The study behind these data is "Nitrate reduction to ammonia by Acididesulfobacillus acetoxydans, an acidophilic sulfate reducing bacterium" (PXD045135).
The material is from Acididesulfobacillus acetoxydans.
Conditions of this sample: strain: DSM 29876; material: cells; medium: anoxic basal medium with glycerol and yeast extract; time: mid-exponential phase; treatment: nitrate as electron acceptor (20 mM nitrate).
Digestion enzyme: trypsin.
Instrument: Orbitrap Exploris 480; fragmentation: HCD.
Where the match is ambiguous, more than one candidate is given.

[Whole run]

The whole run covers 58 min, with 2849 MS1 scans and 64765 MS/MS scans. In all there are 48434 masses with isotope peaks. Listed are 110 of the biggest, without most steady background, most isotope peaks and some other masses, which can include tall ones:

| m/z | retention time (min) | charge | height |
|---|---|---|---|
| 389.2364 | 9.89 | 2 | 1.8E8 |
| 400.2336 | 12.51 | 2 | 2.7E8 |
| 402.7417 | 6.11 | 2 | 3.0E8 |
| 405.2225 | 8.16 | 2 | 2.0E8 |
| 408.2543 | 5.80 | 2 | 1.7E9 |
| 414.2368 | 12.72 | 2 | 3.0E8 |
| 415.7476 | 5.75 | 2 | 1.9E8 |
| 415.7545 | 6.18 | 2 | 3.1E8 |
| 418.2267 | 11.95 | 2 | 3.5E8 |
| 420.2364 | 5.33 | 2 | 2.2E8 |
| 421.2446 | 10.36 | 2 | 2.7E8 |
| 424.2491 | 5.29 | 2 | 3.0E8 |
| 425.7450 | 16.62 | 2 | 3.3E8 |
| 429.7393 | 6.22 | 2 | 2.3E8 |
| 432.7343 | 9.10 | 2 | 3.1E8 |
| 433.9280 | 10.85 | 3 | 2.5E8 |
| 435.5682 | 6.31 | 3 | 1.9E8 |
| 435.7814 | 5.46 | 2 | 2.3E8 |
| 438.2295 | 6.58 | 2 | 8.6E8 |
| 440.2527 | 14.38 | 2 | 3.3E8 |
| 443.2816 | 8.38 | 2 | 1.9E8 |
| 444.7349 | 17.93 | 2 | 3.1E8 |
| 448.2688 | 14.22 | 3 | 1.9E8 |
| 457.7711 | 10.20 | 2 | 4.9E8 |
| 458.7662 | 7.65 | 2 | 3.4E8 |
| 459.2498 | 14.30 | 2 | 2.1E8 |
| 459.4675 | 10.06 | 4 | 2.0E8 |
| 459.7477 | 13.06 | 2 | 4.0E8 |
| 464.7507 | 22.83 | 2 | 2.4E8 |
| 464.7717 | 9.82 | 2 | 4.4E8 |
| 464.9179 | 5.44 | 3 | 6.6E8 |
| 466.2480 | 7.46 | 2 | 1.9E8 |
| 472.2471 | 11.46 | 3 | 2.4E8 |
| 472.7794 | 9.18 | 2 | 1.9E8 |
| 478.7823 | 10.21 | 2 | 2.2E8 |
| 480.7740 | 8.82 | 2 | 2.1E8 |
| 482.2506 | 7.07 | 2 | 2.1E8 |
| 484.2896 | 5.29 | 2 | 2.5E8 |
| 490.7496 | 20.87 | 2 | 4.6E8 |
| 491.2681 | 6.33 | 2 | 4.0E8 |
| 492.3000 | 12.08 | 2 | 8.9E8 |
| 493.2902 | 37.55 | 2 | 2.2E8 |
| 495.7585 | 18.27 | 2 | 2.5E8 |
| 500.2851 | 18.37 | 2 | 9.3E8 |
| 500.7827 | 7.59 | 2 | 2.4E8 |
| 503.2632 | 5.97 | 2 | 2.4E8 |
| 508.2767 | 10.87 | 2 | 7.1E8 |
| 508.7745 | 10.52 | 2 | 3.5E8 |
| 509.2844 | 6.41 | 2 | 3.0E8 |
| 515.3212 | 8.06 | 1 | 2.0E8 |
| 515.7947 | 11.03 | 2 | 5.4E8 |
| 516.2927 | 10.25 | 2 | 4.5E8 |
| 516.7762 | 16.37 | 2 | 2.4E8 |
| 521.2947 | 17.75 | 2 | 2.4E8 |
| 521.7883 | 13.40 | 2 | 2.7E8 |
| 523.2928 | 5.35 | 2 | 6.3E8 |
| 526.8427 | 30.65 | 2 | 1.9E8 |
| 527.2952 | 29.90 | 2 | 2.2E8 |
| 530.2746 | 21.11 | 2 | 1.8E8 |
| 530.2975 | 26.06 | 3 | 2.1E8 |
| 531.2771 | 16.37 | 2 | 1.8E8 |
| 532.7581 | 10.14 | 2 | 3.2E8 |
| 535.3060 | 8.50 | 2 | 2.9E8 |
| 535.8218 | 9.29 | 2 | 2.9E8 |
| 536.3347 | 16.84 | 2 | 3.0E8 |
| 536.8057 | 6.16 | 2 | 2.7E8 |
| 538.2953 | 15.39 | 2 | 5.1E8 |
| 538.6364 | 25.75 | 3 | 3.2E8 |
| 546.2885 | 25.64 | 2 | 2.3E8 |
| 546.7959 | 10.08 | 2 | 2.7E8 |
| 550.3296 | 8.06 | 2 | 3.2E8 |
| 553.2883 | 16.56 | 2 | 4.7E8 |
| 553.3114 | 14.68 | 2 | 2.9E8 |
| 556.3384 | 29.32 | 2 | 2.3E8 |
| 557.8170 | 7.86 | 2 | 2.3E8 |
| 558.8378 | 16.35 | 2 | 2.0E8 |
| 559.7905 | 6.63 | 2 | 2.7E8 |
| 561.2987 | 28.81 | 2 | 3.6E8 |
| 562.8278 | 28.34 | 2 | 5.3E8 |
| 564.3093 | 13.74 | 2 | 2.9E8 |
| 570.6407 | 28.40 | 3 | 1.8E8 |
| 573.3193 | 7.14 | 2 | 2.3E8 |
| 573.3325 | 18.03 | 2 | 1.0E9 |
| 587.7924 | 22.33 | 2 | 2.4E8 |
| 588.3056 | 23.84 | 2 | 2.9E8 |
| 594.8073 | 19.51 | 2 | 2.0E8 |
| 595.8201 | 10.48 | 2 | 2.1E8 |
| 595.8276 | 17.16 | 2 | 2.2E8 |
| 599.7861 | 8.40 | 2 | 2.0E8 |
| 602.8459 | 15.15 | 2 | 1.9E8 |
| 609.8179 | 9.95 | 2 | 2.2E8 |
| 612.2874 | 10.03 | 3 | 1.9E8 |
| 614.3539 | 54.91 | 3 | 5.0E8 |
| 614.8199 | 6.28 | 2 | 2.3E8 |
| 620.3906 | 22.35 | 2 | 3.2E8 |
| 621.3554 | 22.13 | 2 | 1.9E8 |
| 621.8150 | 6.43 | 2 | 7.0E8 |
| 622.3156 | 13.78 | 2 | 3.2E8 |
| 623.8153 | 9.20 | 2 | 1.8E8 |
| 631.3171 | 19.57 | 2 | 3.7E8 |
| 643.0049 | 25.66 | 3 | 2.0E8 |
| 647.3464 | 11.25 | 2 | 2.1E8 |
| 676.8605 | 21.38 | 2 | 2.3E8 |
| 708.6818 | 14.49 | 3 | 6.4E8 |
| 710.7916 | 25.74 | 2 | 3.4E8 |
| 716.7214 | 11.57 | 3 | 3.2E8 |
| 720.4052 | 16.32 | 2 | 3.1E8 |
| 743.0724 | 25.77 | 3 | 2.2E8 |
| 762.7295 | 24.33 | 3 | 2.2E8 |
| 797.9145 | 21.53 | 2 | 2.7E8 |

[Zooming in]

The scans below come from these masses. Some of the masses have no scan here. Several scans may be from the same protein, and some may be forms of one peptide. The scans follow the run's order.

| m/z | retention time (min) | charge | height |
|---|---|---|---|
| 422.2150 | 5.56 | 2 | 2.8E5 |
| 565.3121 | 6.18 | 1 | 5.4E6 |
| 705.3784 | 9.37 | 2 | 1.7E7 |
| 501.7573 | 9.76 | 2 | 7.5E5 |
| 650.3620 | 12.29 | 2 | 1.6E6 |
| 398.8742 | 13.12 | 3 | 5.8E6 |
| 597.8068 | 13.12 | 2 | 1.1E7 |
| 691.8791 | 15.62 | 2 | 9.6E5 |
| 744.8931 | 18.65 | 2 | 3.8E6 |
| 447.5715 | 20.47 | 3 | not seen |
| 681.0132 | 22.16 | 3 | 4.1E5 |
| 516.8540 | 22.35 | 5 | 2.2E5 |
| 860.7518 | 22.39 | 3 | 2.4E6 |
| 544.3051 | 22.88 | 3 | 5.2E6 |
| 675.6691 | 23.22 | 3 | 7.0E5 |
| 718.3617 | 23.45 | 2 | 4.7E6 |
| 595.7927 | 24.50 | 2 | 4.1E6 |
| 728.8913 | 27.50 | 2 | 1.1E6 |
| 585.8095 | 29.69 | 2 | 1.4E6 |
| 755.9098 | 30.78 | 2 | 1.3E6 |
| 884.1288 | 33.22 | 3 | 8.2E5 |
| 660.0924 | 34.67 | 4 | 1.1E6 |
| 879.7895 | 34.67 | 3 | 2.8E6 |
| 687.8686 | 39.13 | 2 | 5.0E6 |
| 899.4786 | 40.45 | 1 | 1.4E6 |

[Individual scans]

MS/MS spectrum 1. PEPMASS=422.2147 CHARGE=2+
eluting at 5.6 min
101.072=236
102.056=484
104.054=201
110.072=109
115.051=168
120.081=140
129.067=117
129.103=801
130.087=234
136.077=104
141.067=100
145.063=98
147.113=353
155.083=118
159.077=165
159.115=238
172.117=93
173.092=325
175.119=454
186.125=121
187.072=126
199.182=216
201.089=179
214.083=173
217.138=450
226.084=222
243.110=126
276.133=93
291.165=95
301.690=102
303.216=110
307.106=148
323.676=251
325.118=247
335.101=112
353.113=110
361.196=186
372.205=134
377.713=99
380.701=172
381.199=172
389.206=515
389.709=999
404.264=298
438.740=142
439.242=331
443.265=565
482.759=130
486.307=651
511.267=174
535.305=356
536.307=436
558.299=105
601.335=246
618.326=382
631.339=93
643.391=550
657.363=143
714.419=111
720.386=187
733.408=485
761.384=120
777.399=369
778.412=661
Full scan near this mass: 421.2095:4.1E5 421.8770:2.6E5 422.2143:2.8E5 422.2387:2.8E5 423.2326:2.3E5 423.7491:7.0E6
Call: ADVDPAQK - favoured
Peaks accounted for:
mz,ion
101.072,immonium Q
129.103,y1-H2O
130.087,y1-NH3
147.113,y1
159.077,a2
187.072,b2
443.265,y4
558.299,y5
657.363,y6

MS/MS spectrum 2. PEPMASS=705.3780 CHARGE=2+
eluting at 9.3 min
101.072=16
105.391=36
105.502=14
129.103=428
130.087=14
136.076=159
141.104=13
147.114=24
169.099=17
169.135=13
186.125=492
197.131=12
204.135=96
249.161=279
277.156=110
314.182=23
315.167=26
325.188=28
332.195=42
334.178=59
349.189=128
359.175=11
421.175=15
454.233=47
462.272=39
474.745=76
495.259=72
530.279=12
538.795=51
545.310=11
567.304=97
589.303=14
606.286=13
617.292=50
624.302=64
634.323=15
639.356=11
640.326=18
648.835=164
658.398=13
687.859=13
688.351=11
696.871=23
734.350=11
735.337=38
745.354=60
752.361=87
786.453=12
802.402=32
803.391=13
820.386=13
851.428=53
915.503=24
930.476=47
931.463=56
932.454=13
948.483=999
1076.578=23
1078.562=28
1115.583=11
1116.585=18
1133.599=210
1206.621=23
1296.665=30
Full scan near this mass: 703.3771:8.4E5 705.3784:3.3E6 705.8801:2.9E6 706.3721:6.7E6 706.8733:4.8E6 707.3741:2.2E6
Call: IYGKPVQEYQGK - secure
Peaks accounted for:
mz,ion
101.072,immonium Q
129.103,y1-H2O
130.087,y1-NH3
136.076,immonium Y
147.114,y1
169.135,int PV-CO
186.125,y2-H2O
197.131,int PV
204.135,y2
249.161,a2
277.156,b2
314.182,y3-H2O
315.167,y3-NH3
325.188,int PVQ
332.195,y3
334.178,b3
349.189,int YGK
421.175,int QEY
454.233,int PVQE
462.272,b4
474.745,y8^2+
495.259,y4
530.279,y9-NH3^2+
538.795,y9^2+
567.304,y10^2+
606.286,y5-H2O
617.292,int PVQEY
624.302,y5
640.326,y11-NH3^2+
648.835,y11^2+
658.398,b6
696.871,prec-NH3^2+
734.350,y6-H2O
735.337,y6-NH3
745.354,int PVQEYQ
752.361,y6
786.453,b7
851.428,y7
915.503,b8
930.476,y8-H2O
931.463,y8-NH3
948.483,y8
1076.578,y9
1078.562,b9
1115.583,y10-H2O
1133.599,y10
1206.621,b10
1296.665,y11

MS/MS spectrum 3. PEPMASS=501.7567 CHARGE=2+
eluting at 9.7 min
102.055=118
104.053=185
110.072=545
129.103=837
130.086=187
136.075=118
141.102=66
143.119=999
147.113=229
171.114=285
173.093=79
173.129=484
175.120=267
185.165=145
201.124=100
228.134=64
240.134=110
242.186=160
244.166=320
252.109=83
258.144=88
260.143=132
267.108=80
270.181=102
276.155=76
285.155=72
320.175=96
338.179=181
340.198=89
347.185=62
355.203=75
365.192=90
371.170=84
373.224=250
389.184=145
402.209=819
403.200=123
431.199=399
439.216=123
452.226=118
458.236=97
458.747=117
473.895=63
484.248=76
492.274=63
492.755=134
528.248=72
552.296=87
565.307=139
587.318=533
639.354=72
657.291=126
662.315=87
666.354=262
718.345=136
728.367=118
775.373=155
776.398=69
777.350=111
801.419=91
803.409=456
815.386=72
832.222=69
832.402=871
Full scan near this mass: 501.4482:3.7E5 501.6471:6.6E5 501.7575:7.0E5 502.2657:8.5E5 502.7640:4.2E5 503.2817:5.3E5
Call: GLGGMSGAQPK - secure
Peaks accounted for:
mz,ion
104.053,immonium M
129.103,y1-H2O
130.086,y1-NH3
143.119,a2
147.113,y1
171.114,b2
228.134,b3
244.166,y2
285.155,b4
355.203,y3-NH3
492.755,prec-H2O^2+
587.318,y6
775.373,y8
832.402,y9

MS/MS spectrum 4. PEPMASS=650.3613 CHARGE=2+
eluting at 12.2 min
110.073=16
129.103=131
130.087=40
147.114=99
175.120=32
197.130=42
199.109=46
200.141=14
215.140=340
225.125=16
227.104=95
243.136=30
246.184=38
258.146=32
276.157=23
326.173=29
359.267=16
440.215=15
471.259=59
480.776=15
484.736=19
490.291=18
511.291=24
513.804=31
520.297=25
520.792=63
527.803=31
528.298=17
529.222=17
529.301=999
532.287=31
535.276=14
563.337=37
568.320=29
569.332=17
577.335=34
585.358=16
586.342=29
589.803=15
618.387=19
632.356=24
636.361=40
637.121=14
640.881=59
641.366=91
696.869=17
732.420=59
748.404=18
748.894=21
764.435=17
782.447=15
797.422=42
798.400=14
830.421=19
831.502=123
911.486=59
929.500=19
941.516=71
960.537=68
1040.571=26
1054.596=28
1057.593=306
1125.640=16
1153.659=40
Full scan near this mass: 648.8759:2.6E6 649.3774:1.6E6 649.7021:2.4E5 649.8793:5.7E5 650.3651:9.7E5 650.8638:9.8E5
Call: EIPEVNKTIEK - probable
Peaks accounted for:
mz,ion
129.103,y1-H2O
130.087,y1-NH3
147.114,y1
199.109,int PE-CO
215.140,a2
225.125,b2-H2O
227.104,int PE
243.136,b2
258.146,y2-H2O
276.157,y2
326.173,int PEV
440.215,int PEVN
471.259,int EVNK
480.776,y8^2+
490.291,y4
520.297,y9-H2O^2+
520.792,y9-NH3^2+
529.301,y9^2+
577.335,y10-NH3^2+
618.387,y5
641.366,prec-H2O^2+
732.420,y6
831.502,y7
911.486,b8
960.537,y8
1040.571,y9-NH3
1057.593,y9
1153.659,y10-NH3

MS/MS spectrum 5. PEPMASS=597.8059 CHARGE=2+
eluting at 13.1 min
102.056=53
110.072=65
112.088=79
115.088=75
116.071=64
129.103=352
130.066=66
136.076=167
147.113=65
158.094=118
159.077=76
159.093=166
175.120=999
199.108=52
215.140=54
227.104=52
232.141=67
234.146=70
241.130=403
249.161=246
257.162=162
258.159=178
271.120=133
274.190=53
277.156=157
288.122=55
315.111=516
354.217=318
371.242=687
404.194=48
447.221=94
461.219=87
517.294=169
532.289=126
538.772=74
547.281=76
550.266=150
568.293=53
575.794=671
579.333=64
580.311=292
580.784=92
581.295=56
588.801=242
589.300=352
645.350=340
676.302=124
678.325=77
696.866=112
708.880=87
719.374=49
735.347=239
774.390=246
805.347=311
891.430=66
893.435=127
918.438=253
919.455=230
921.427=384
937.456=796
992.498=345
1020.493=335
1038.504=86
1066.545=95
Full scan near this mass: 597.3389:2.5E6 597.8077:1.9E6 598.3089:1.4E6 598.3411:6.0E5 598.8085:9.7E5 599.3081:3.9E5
Call: TRYEQGWVR - secure
Peaks accounted for:
mz,ion
102.056,immonium E
112.088,immonium R-NH3
136.076,immonium Y
158.094,y1-NH3
159.093,immonium W
175.120,y1
241.130,b2-NH3
257.162,y2-NH3
258.159,b2
274.190,y2
404.194,b3-NH3
461.219,b7^2+
517.294,y4
538.772,y8-NH3^2+
547.281,y8^2+
550.266,b4
588.801,prec-H2O^2+
589.300,prec-NH3^2+
645.350,y5
678.325,b5
735.347,b6
774.390,y6
893.435,a7
919.455,y7-H2O
921.427,b7
937.456,y7
992.498,a8
1020.493,b8

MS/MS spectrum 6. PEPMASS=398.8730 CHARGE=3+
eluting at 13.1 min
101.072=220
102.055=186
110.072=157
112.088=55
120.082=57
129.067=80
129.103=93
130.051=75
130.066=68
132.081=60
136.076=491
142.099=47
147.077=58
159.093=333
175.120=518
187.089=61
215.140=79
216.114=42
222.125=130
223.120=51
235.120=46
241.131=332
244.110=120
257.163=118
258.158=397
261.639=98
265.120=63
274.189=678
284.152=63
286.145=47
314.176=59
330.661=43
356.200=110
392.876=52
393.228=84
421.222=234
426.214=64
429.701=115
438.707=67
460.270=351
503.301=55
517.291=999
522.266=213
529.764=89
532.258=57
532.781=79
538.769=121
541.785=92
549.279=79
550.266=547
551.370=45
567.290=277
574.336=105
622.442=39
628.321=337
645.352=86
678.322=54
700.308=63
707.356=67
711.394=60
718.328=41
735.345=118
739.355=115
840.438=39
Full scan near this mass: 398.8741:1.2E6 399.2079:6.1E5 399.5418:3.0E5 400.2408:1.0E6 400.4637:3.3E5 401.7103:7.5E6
Same neutral mass as scan 5, at another charge and at about the same time. Recurring here: scan 5's b2, b4, b5, b6, y1, y2, y4 and y5.
Call: TRYEQGWVR - secure
Peaks accounted for:
mz,ion
101.072,immonium Q
102.055,immonium E
112.088,immonium R-NH3
136.076,immonium Y
159.093,immonium W
175.120,y1
216.114,int GW-CO
222.125,y3-NH3^2+
241.131,b2-NH3
244.110,int GW
257.163,y2-NH3
258.158,b2
274.189,y2
330.661,b5-H2O^2+
393.228,a3
421.222,b3
460.270,y3
517.291,y4
522.266,a4
532.258,b4-H2O
538.769,y8-NH3^2+
550.266,b4
628.321,y5-NH3
645.352,y5
678.322,b5
707.356,a6
735.345,b6

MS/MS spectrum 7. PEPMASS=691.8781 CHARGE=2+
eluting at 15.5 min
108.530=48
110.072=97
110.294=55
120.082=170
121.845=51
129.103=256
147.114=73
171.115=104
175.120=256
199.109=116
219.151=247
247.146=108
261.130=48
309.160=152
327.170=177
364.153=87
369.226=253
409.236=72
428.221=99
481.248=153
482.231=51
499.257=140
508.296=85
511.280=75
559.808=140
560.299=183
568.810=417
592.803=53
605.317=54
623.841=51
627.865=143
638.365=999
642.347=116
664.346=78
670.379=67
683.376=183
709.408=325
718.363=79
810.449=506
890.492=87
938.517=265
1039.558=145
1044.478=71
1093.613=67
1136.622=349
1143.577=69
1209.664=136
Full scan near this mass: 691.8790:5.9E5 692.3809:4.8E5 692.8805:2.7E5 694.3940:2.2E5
Call: VFPTQTAPTAPPR - secure
Peaks accounted for:
mz,ion
120.082,immonium F
171.115,int PT-CO
175.120,y1
199.109,int PT
219.151,a2
247.146,b2
309.160,int PTQ-H2O
327.170,int PTQ
369.226,y3
428.221,int PTQT
499.257,int PTQTA
511.280,y10-H2O^2+
559.808,y11-H2O^2+
560.299,y11-NH3^2+
568.810,y11^2+
638.365,y6
642.347,y12^2+
683.376,prec-NH3^2+
709.408,y7
810.449,y8
938.517,y9
1039.558,y10
1136.622,y11

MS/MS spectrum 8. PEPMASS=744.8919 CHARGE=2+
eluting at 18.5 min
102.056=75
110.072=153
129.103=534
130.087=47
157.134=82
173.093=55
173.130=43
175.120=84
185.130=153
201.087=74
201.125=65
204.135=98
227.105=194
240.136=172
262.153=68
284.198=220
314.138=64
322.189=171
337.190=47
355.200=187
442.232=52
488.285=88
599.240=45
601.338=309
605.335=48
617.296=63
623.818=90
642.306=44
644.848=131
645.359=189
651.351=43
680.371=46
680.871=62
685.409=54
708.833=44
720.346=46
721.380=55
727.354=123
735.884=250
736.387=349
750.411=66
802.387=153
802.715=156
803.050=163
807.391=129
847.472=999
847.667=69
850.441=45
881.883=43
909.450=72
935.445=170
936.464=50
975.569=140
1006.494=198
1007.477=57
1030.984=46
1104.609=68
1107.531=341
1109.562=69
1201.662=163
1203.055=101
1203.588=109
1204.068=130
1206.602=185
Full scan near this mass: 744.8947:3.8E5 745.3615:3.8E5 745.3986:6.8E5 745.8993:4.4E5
Call: EASPEKPVSLEFR - secure
Peaks accounted for:
mz,ion
102.056,a1
173.093,a2
175.120,y1
201.087,b2
314.138,int SPE
322.189,y2
337.190,int PEK-H2O
355.200,int PEK
442.232,int SPEK
488.285,y8^2+
601.338,y10^2+
642.306,b6
644.848,y11^2+
651.351,y5
680.371,y12^2+
680.871,y12^2+ M+1
735.884,prec-H2O^2+
736.387,prec-NH3^2+
750.411,y6
847.472,y7
975.569,y8
1104.609,y9
1201.662,y10

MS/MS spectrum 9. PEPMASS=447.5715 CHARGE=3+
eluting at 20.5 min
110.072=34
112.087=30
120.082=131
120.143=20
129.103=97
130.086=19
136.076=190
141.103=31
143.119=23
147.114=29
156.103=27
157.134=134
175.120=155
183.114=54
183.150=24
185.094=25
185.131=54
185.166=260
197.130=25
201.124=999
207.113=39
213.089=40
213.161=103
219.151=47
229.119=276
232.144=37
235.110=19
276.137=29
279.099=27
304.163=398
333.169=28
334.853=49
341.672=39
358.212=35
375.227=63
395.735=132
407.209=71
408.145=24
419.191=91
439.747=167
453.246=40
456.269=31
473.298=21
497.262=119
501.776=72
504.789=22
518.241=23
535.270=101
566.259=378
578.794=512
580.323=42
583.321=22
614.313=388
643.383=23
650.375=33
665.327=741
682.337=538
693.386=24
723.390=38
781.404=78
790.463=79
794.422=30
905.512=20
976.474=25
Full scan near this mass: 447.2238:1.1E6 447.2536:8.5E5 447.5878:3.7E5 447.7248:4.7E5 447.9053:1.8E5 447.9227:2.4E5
Call: LAYDEYLAARR - secure
Peaks accounted for:
mz,ion
112.087,immonium R-NH3
136.076,immonium Y
157.134,a2
175.120,y1
185.131,b2
375.227,y6^2+
408.145,int YDE
439.747,y7^2+
456.269,y4-NH3
473.298,y4
497.262,y8^2+
578.794,y9^2+
614.313,y10^2+

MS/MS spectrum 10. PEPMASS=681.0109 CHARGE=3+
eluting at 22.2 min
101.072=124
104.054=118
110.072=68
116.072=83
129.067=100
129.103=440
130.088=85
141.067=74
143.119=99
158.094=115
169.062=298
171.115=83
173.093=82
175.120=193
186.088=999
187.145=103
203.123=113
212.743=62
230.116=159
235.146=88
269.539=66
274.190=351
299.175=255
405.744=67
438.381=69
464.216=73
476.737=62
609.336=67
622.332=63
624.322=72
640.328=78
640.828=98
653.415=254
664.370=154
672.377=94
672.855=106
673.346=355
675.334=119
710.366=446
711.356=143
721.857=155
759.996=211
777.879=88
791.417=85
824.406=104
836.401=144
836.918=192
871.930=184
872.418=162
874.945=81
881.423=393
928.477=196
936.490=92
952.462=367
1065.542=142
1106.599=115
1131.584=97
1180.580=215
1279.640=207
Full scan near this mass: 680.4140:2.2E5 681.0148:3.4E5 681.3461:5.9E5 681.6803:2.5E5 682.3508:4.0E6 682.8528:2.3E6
Call: GQIATQYVDLAGNPSHDVR - secure
Peaks accounted for:
mz,ion
101.072,immonium Q
110.072,immonium H
129.067,int AG
158.094,a2
169.062,b2-NH3
173.093,int AT
175.120,y1
186.088,b2
230.116,int TQ
274.190,y2
299.175,b3
464.216,int ATQY
476.737,y9^2+
640.328,y12^2+
640.828,y12^2+ M+1
675.334,prec-NH3^3+
710.366,y6
721.857,y13^2+
824.406,y7
836.401,y15^2+
871.930,y16^2+
881.423,y8
928.477,y17^2+
952.462,y9
1065.542,y10
1180.580,y11
1279.640,y12

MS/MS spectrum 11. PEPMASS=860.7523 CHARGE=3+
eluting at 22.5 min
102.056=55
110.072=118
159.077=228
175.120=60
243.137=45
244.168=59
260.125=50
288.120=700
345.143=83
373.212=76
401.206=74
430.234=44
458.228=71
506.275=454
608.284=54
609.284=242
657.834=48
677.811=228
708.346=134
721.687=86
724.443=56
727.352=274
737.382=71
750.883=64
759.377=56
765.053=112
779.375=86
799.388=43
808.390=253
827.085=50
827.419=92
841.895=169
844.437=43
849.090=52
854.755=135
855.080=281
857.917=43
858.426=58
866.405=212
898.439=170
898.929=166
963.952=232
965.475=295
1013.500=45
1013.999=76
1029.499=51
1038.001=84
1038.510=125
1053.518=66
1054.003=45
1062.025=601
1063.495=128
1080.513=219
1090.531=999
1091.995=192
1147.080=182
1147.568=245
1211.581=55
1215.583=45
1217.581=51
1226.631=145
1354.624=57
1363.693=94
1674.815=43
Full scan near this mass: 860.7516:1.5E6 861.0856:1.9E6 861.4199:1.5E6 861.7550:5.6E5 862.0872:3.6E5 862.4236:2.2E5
Call: TGEIGPVMLGRDHHDVSGTDSPFR - secure
Peaks accounted for:
mz,ion
102.056,immonium E
110.072,immonium H
159.077,b2
175.120,y1
243.137,int EI
260.125,a3
288.120,b3
373.212,a4
401.206,b4
430.234,a5
458.228,b5
506.275,y4
609.284,y11^2+
677.811,y12^2+
750.883,b14^2+
765.053,y21^3+
779.375,y7
799.388,b15-H2O^2+
808.390,b15^2+
841.895,y15^2+
854.755,prec-H2O^3+
855.080,prec-NH3^3+
857.917,b16^2+
858.426,b16^2+ M+1
866.405,y8
898.439,y16^2+
963.952,y17^2+
965.475,y9
1013.500,y18^2+
1013.999,y18^2+ M+1
1038.001,b20^2+
1038.510,b20^2+ M+1
1053.518,y19-NH3^2+
1062.025,y19^2+
1063.495,y10-NH3
1080.513,y10
1090.531,y20^2+
1147.080,y21^2+
1211.581,y22^2+
1217.581,y11
1226.631,b12
1354.624,y12
1363.693,b13

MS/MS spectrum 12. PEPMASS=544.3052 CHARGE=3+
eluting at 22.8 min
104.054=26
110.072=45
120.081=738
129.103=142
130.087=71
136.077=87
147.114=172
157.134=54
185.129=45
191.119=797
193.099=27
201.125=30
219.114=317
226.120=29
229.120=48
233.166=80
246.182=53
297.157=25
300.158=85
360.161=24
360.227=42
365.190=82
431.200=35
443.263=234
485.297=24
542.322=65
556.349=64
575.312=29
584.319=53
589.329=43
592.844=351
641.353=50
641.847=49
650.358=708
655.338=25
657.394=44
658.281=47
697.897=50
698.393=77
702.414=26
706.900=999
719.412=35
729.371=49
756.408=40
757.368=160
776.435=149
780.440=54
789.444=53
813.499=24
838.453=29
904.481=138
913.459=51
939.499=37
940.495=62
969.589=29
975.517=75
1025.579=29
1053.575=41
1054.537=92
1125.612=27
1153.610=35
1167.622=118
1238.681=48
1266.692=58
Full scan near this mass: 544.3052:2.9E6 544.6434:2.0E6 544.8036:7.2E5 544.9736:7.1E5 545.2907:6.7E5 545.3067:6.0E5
Call: AFLDTNGVRPSINVK - secure
Peaks accounted for:
mz,ion
120.081,immonium F
129.103,y1-H2O
130.087,y1-NH3
147.114,y1
191.119,a2
201.125,int SI
219.114,b2
229.120,int LD
246.182,y2
360.227,y3
485.297,y9^2+
542.322,y10^2+
592.844,y11^2+
641.353,y12-H2O^2+
641.847,y12-NH3^2+
650.358,y12^2+
657.394,y6
697.897,y13-H2O^2+
698.393,y13-NH3^2+
706.900,y13^2+
780.440,y14^2+
813.499,y7
969.589,y9
1054.537,b10-NH3
Another precursor seems to contribute: GSVHGYGVVGYLPQAK, 3+, precursor 544.63. Ions: y4 443.263, y5 556.349, y6 719.412, b8 757.368, y7 776.435, b10 913.459

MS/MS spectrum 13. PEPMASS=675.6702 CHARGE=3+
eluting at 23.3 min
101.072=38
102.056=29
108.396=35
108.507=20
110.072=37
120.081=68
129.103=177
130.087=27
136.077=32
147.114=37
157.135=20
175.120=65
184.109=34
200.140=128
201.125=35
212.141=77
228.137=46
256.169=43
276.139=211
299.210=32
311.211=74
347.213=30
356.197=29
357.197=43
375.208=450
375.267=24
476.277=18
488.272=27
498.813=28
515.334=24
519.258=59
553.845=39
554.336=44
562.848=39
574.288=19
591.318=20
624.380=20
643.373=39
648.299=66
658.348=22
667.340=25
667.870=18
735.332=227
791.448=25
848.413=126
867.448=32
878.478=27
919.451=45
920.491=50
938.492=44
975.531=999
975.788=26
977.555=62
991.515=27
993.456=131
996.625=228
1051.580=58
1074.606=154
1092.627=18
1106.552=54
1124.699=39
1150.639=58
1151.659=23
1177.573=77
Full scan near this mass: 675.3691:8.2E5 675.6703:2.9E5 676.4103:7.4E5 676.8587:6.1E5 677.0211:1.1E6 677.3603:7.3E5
Call: KYEGLDGTELAISESQER - probable
Peaks accounted for:
mz,ion
101.072,immonium Q
102.056,immonium E
136.077,immonium Y
175.120,y1
519.258,y4
574.288,b5-NH3
591.318,b5
648.299,y5
735.332,y6
848.413,y7
919.451,y8
993.456,b9
1106.552,b10
1177.573,b11
Another precursor seems to contribute: M[Oxidation]KVPSFELQVR, 2+, precursor 675.37. Ions: b2 276.139, b3 375.208, y4 515.334, y6 791.448, y7 878.478, y8 975.531, y9 1074.606

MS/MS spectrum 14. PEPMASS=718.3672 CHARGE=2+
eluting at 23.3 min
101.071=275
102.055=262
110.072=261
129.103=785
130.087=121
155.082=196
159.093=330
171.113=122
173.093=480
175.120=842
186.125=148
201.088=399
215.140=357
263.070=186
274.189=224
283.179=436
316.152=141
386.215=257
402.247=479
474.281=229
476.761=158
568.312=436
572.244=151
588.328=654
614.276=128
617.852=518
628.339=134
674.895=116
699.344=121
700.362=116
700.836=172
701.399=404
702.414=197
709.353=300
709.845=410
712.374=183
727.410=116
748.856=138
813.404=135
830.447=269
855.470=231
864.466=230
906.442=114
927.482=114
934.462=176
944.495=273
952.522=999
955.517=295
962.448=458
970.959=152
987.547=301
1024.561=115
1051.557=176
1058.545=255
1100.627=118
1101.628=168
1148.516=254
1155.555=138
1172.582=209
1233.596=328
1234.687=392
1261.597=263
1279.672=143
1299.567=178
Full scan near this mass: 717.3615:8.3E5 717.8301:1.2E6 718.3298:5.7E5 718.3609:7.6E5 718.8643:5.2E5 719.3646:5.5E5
Call: GQDRDNYIWIR - probable
Peaks accounted for:
mz,ion
101.071,immonium Q
159.093,immonium W
175.120,y1
474.281,y3
568.312,y8^2+
572.244,b5
709.353,prec-H2O^2+
709.845,prec-NH3^2+
864.466,y6
962.448,b8
1148.516,b9
1233.596,y9-NH3
1261.597,b10
Another precursor seems to contribute: M[Oxidation]DNNNELWQVR, 2+, precursor 717.83. Ions: b2 263.070, y2 274.189, y3 402.247, y4 588.328, y7 944.495, y8 1058.545, y9 1172.582

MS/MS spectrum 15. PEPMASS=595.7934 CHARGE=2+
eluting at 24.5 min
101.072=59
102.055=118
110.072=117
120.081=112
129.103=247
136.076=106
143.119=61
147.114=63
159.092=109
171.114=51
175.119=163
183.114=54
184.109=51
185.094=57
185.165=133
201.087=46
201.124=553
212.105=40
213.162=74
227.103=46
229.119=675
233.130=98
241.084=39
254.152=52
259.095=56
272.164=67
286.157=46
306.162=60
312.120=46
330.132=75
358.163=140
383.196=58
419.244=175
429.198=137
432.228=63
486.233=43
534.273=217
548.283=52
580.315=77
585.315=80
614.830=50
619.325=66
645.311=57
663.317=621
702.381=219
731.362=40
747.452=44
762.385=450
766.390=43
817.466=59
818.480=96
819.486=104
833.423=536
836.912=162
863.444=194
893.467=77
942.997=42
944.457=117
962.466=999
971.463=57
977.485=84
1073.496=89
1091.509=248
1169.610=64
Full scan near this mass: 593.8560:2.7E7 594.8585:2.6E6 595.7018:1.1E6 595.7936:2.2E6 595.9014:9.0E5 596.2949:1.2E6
Call: VEEAVEDLMR - secure
Peaks accounted for:
mz,ion
102.055,immonium E
143.119,int AV-CO
171.114,int AV
175.119,y1
201.087,int EA
201.124,a2
229.119,b2
241.084,int EE-H2O
259.095,int EE
306.162,y2
312.120,int EEA-H2O
330.132,int EEA
358.163,b3
419.244,y3
429.198,b4
534.273,y4
645.311,y5-H2O
663.317,y5
762.385,y6
833.423,y7
944.457,y8-H2O
962.466,y8
1073.496,y9-H2O
1091.509,y9

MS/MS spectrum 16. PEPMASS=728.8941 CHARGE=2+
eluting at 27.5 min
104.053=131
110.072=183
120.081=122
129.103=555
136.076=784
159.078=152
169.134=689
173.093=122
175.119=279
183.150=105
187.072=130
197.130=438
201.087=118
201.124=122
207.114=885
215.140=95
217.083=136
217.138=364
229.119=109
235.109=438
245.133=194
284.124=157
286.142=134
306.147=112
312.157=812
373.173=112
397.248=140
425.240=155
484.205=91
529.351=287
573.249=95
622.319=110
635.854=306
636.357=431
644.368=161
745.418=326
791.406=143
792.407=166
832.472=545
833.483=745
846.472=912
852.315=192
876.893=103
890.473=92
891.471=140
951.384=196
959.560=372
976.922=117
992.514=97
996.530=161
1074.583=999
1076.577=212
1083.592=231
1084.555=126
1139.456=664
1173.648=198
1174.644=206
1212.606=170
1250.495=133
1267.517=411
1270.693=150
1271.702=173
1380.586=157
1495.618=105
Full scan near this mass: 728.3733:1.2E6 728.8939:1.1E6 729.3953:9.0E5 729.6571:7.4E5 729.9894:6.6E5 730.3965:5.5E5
Call: GEPVDITTDGLLAR - secure
Peaks accounted for:
mz,ion
159.078,a2
175.119,y1
187.072,b2
284.124,b3
286.142,int DGL
312.157,int PVD
425.240,int PVDI
529.351,y5
635.854,y12^2+
636.357,y12^2+ M+1
644.368,y6
745.418,y7
846.472,y8
959.560,y9
1074.583,y10
1173.648,y11
1174.644,y11 M+1
1270.693,y12
1271.702,y12 M+1

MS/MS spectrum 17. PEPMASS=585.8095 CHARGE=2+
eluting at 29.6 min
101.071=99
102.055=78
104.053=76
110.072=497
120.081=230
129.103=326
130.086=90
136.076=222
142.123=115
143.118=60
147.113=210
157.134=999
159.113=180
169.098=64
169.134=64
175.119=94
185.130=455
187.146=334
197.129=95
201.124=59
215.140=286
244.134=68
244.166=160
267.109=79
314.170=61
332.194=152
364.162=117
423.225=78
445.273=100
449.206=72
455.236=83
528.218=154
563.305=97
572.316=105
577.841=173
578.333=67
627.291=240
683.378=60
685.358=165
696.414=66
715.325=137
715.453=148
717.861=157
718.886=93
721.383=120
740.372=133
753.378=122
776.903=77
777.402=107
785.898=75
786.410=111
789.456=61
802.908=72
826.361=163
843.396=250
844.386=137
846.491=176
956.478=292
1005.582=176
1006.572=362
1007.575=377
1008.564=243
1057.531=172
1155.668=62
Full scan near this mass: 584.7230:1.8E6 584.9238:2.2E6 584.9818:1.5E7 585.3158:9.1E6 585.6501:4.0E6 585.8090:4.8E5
Call: LTLQEYFEK - secure
Peaks accounted for:
mz,ion
101.071,immonium Q
102.055,immonium E
120.081,immonium F
129.103,y1-H2O
130.086,y1-NH3
136.076,immonium Y
147.113,y1
187.146,a2
197.129,b2-H2O
215.140,b2
423.225,y3
715.325,y5
826.361,y6-NH3
843.396,y6
956.478,y7
1057.531,y8

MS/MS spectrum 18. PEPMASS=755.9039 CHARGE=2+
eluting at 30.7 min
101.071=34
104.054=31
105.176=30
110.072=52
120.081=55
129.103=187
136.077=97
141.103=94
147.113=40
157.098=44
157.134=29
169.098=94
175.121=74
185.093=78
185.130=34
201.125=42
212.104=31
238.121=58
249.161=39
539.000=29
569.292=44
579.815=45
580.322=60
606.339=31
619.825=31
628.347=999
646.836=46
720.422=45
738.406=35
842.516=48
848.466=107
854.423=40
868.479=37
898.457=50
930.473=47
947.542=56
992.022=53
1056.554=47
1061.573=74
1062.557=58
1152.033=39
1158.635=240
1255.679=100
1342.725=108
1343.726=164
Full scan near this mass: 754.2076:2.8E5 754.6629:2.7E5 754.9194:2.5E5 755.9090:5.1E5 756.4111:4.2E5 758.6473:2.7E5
Call: APSPPNVEILNGFR - probable
Peaks accounted for:
mz,ion
120.081,immonium F
141.103,a2
157.098,int PS-CO
169.098,b2
175.121,y1
185.093,int PS
212.104,int PN
238.121,b3-H2O
579.815,y10^2+
580.322,y10^2+ M+1
606.339,y5
619.825,y11-NH3^2+
628.347,y11^2+
848.466,y7
947.542,y8
1061.573,y9
1158.635,y10
1255.679,y11
1342.725,y12
1343.726,y12 M+1

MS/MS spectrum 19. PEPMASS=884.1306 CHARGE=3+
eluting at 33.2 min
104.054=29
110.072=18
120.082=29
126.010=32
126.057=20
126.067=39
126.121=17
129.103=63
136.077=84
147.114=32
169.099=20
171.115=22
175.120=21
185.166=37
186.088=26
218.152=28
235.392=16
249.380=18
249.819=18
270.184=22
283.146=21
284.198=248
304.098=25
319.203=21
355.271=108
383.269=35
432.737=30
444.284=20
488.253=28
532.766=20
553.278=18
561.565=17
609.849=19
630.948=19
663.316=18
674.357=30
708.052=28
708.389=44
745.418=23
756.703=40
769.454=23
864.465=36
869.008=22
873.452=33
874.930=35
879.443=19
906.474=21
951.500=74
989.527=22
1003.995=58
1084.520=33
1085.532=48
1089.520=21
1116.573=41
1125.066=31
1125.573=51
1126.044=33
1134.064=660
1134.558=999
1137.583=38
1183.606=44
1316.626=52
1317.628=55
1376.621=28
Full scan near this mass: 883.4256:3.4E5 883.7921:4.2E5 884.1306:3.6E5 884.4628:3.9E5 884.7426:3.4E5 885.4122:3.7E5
Call: LGLVPYGEIRDLQEDSPTLTYNR as its M+1 isotope - probable
Peaks accounted for:
mz,ion
136.077,immonium Y
171.115,b2
175.120,y1
270.184,int GLV
284.198,b3
355.271,a4
383.269,b4
432.737,y7^2+
553.278,y4
864.465,y7
951.500,y8
1003.995,y17^2+
1085.532,y18^2+
1125.066,y19-H2O^2+
1125.573,y19-H2O^2+ M+1
1134.064,y19^2+
1134.558,y19^2+ M+1
1183.606,y20^2+

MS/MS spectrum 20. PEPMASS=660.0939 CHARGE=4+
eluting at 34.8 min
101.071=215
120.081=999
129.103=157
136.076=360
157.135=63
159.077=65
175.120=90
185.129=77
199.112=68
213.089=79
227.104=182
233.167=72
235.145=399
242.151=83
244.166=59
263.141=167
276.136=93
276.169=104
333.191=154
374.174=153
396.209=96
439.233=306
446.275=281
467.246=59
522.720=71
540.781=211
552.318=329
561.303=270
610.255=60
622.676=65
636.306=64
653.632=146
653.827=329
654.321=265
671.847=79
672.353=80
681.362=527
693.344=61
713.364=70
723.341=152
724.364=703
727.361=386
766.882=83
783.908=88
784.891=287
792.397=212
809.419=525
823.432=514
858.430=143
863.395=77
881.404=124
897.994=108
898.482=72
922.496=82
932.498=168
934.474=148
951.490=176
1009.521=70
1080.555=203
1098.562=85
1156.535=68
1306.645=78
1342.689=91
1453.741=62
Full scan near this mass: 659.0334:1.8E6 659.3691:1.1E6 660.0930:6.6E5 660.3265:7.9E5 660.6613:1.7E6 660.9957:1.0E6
Call: YVPEKFHEQLAPEFLQELYTR - secure
Peaks accounted for:
mz,ion
101.071,immonium Q
120.081,immonium F
136.076,immonium Y
157.135,int LA-CO
175.120,y1
185.129,int LA
227.104,int PE
235.145,a2
242.151,int QL
263.141,b2
276.169,y2
374.174,int PEF
396.209,y6-H2O^2+
439.233,y3
552.318,y4
671.847,b11^2+
672.353,b11^2+ M+1
681.362,y5
784.891,b13^2+
809.419,y6
858.430,b14^2+
1342.689,b11
Another precursor seems to contribute: ASPDQGPDLFQVYDIGTR, 3+, precursor 660.32. Ions: b2 159.077, y3 333.191, y4 446.275, y5 561.303, y6 724.364, y7 823.432, b9 881.404, y8 951.490, y9 1098.562, b11 1156.535

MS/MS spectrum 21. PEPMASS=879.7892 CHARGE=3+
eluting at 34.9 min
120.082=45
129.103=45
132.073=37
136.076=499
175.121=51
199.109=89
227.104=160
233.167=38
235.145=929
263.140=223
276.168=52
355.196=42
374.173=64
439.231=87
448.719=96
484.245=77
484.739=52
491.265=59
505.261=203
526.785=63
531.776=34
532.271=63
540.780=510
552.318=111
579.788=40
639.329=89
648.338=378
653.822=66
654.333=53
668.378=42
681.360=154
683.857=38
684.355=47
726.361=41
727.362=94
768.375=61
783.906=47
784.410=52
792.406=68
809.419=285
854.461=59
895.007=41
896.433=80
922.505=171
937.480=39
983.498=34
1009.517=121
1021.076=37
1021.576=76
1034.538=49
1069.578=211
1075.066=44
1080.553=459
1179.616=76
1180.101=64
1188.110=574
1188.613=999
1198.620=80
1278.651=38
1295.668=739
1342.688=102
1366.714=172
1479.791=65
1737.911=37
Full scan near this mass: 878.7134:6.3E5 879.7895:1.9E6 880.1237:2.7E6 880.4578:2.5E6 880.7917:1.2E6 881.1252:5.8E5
Same neutral mass as scan 20, at another charge and at about the same time. Recurring here: scan 20's b2, b11, y1, y2, y3, y4, y5 and y6.
Call: YVPEKFHEQLAPEFLQELYTR - secure
Peaks accounted for:
mz,ion
120.082,immonium F
136.076,immonium Y
175.121,y1
199.109,int PE-CO
227.104,int PE
235.145,a2
263.140,b2
276.168,y2
374.173,int PEF
439.231,y3
552.318,y4
579.788,b9^2+
639.329,y10-H2O^2+
648.338,y10^2+
681.360,y5
683.857,y11^2+
684.355,y11^2+ M+1
768.375,int PEKFHE
792.406,y19^3+
809.419,y6
922.505,y7
937.480,y15^2+
1069.578,y8
1075.066,y17^2+
1188.110,y19^2+
1188.613,y19^2+ M+1
1198.620,y9
1278.651,y10-NH3
1295.668,y10
1342.688,b11
1366.714,y11
1479.791,y12

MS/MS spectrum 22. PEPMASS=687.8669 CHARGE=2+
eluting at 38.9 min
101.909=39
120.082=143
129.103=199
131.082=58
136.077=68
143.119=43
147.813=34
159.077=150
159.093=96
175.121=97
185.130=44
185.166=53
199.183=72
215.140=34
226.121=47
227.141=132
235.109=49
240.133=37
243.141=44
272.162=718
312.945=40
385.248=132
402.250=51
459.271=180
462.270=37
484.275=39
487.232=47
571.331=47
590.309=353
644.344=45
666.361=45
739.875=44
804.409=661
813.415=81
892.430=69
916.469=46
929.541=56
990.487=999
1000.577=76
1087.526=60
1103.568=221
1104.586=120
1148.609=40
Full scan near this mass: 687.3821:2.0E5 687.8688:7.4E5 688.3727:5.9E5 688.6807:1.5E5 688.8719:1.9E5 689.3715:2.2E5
Call: SALLWDVMGGVAR - secure
Peaks accounted for:
mz,ion
131.082,a2
159.077,b2
159.093,immonium W
175.121,y1
185.130,int AL
272.162,b3
385.248,b4
402.250,y4
459.271,y5
487.232,y9-NH3^2+
571.331,b5
590.309,y6
644.344,y12^2+
804.409,y8
916.469,b8
990.487,y9
1103.568,y10

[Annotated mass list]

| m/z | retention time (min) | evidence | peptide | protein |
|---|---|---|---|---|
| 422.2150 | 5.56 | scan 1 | ADVDPAQK (uncertain) | AIR synthase related protein, C-terminal domain (A0A8S0WNE0), if the peptide is right |
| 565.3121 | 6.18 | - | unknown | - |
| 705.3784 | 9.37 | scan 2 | IYGKPVQEYQGK | hutU |
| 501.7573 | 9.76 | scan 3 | GLGGMSGAQPK | hutU |
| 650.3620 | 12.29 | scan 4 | EIPEVNKTIEK | def |
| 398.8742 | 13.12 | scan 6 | TRYEQGWVR | hutU |
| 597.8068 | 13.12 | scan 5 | TRYEQGWVR | hutU |
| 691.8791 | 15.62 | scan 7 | VFPTQTAPTAPPR | AIR synthase related protein, C-terminal domain (A0A8S0WNE0) |
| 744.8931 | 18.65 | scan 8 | EASPEKPVSLEFR | AIR synthase related protein, C-terminal domain (A0A8S0WNE0) |
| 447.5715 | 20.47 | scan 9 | LAYDEYLAARR | AIR synthase related protein, C-terminal domain (A0A8S0WNE0) |
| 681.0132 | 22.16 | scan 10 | GQIATQYVDLAGNPSHDVR | AIR synthase related protein, C-terminal domain (A0A8S0WNE0) |
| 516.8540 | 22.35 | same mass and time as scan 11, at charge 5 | TGEIGPVMLGRDHHDVSGTDSPFR | hutU |
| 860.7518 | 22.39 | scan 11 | TGEIGPVMLGRDHHDVSGTDSPFR | hutU |
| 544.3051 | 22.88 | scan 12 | AFLDTNGVRPSINVK | AIR synthase related protein, C-terminal domain (A0A8S0WNE0) |
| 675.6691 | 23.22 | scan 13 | KYEGLDGTELAISESQER | AIR synthase related protein, C-terminal domain (A0A8S0WNE0) |
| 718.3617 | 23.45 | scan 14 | GQDRDNYIWIR | hutU |
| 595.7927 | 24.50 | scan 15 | VEEAVEDLMR | AIR synthase related protein, C-terminal domain (A0A8S0WNE0) |
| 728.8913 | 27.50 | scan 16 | GEPVDITTDGLLAR | def |
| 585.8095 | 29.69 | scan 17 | LTLQEYFEK | AIR synthase related protein, C-terminal domain (A0A8S0WNE0) |
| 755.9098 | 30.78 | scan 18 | APSPPNVEILNGFR | AIR synthase related protein, C-terminal domain (A0A8S0WNE0) |
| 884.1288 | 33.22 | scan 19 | LGLVPYGEIRDLQEDSPTLTYNR as its M+1 isotope | AIR synthase related protein, C-terminal domain (A0A8S0WNE0) |
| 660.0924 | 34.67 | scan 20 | YVPEKFHEQLAPEFLQELYTR | hutU |
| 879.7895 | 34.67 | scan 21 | YVPEKFHEQLAPEFLQELYTR | hutU |
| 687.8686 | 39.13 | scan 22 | SALLWDVMGGVAR | hutU |
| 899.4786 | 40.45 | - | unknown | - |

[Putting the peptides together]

- Scans 2, 3, 5, 6, 11, 14, 20, 21 and 22: 7 peptides of Urocanate hydratase (hutU, A0A8S0W209). These scans cover residues 57-77, 91-102, 257-267, 288-296, 485-495, 531-554 and 619-631 of its 679 residues.
- Scans 4 and 16: 2 peptides of Peptide deformylase (def, A0A8S0WHK3). These scans cover residues 20-30 and 114-127 of its 152 residues.
- Scans 7, 8, 9, 10, 12, 13, 15, 17, 18 and 19: 10 peptides of AIR synthase related protein, C-terminal domain (DEACI_1918, A0A8S0WNE0). These scans cover residues 199-225, 304-314, 590-607, 658-672, 812-820, 1027-1039, 1143-1152, 1171-1193 and 1248-1266 of its 1321 residues. Scan 1 may belong here too.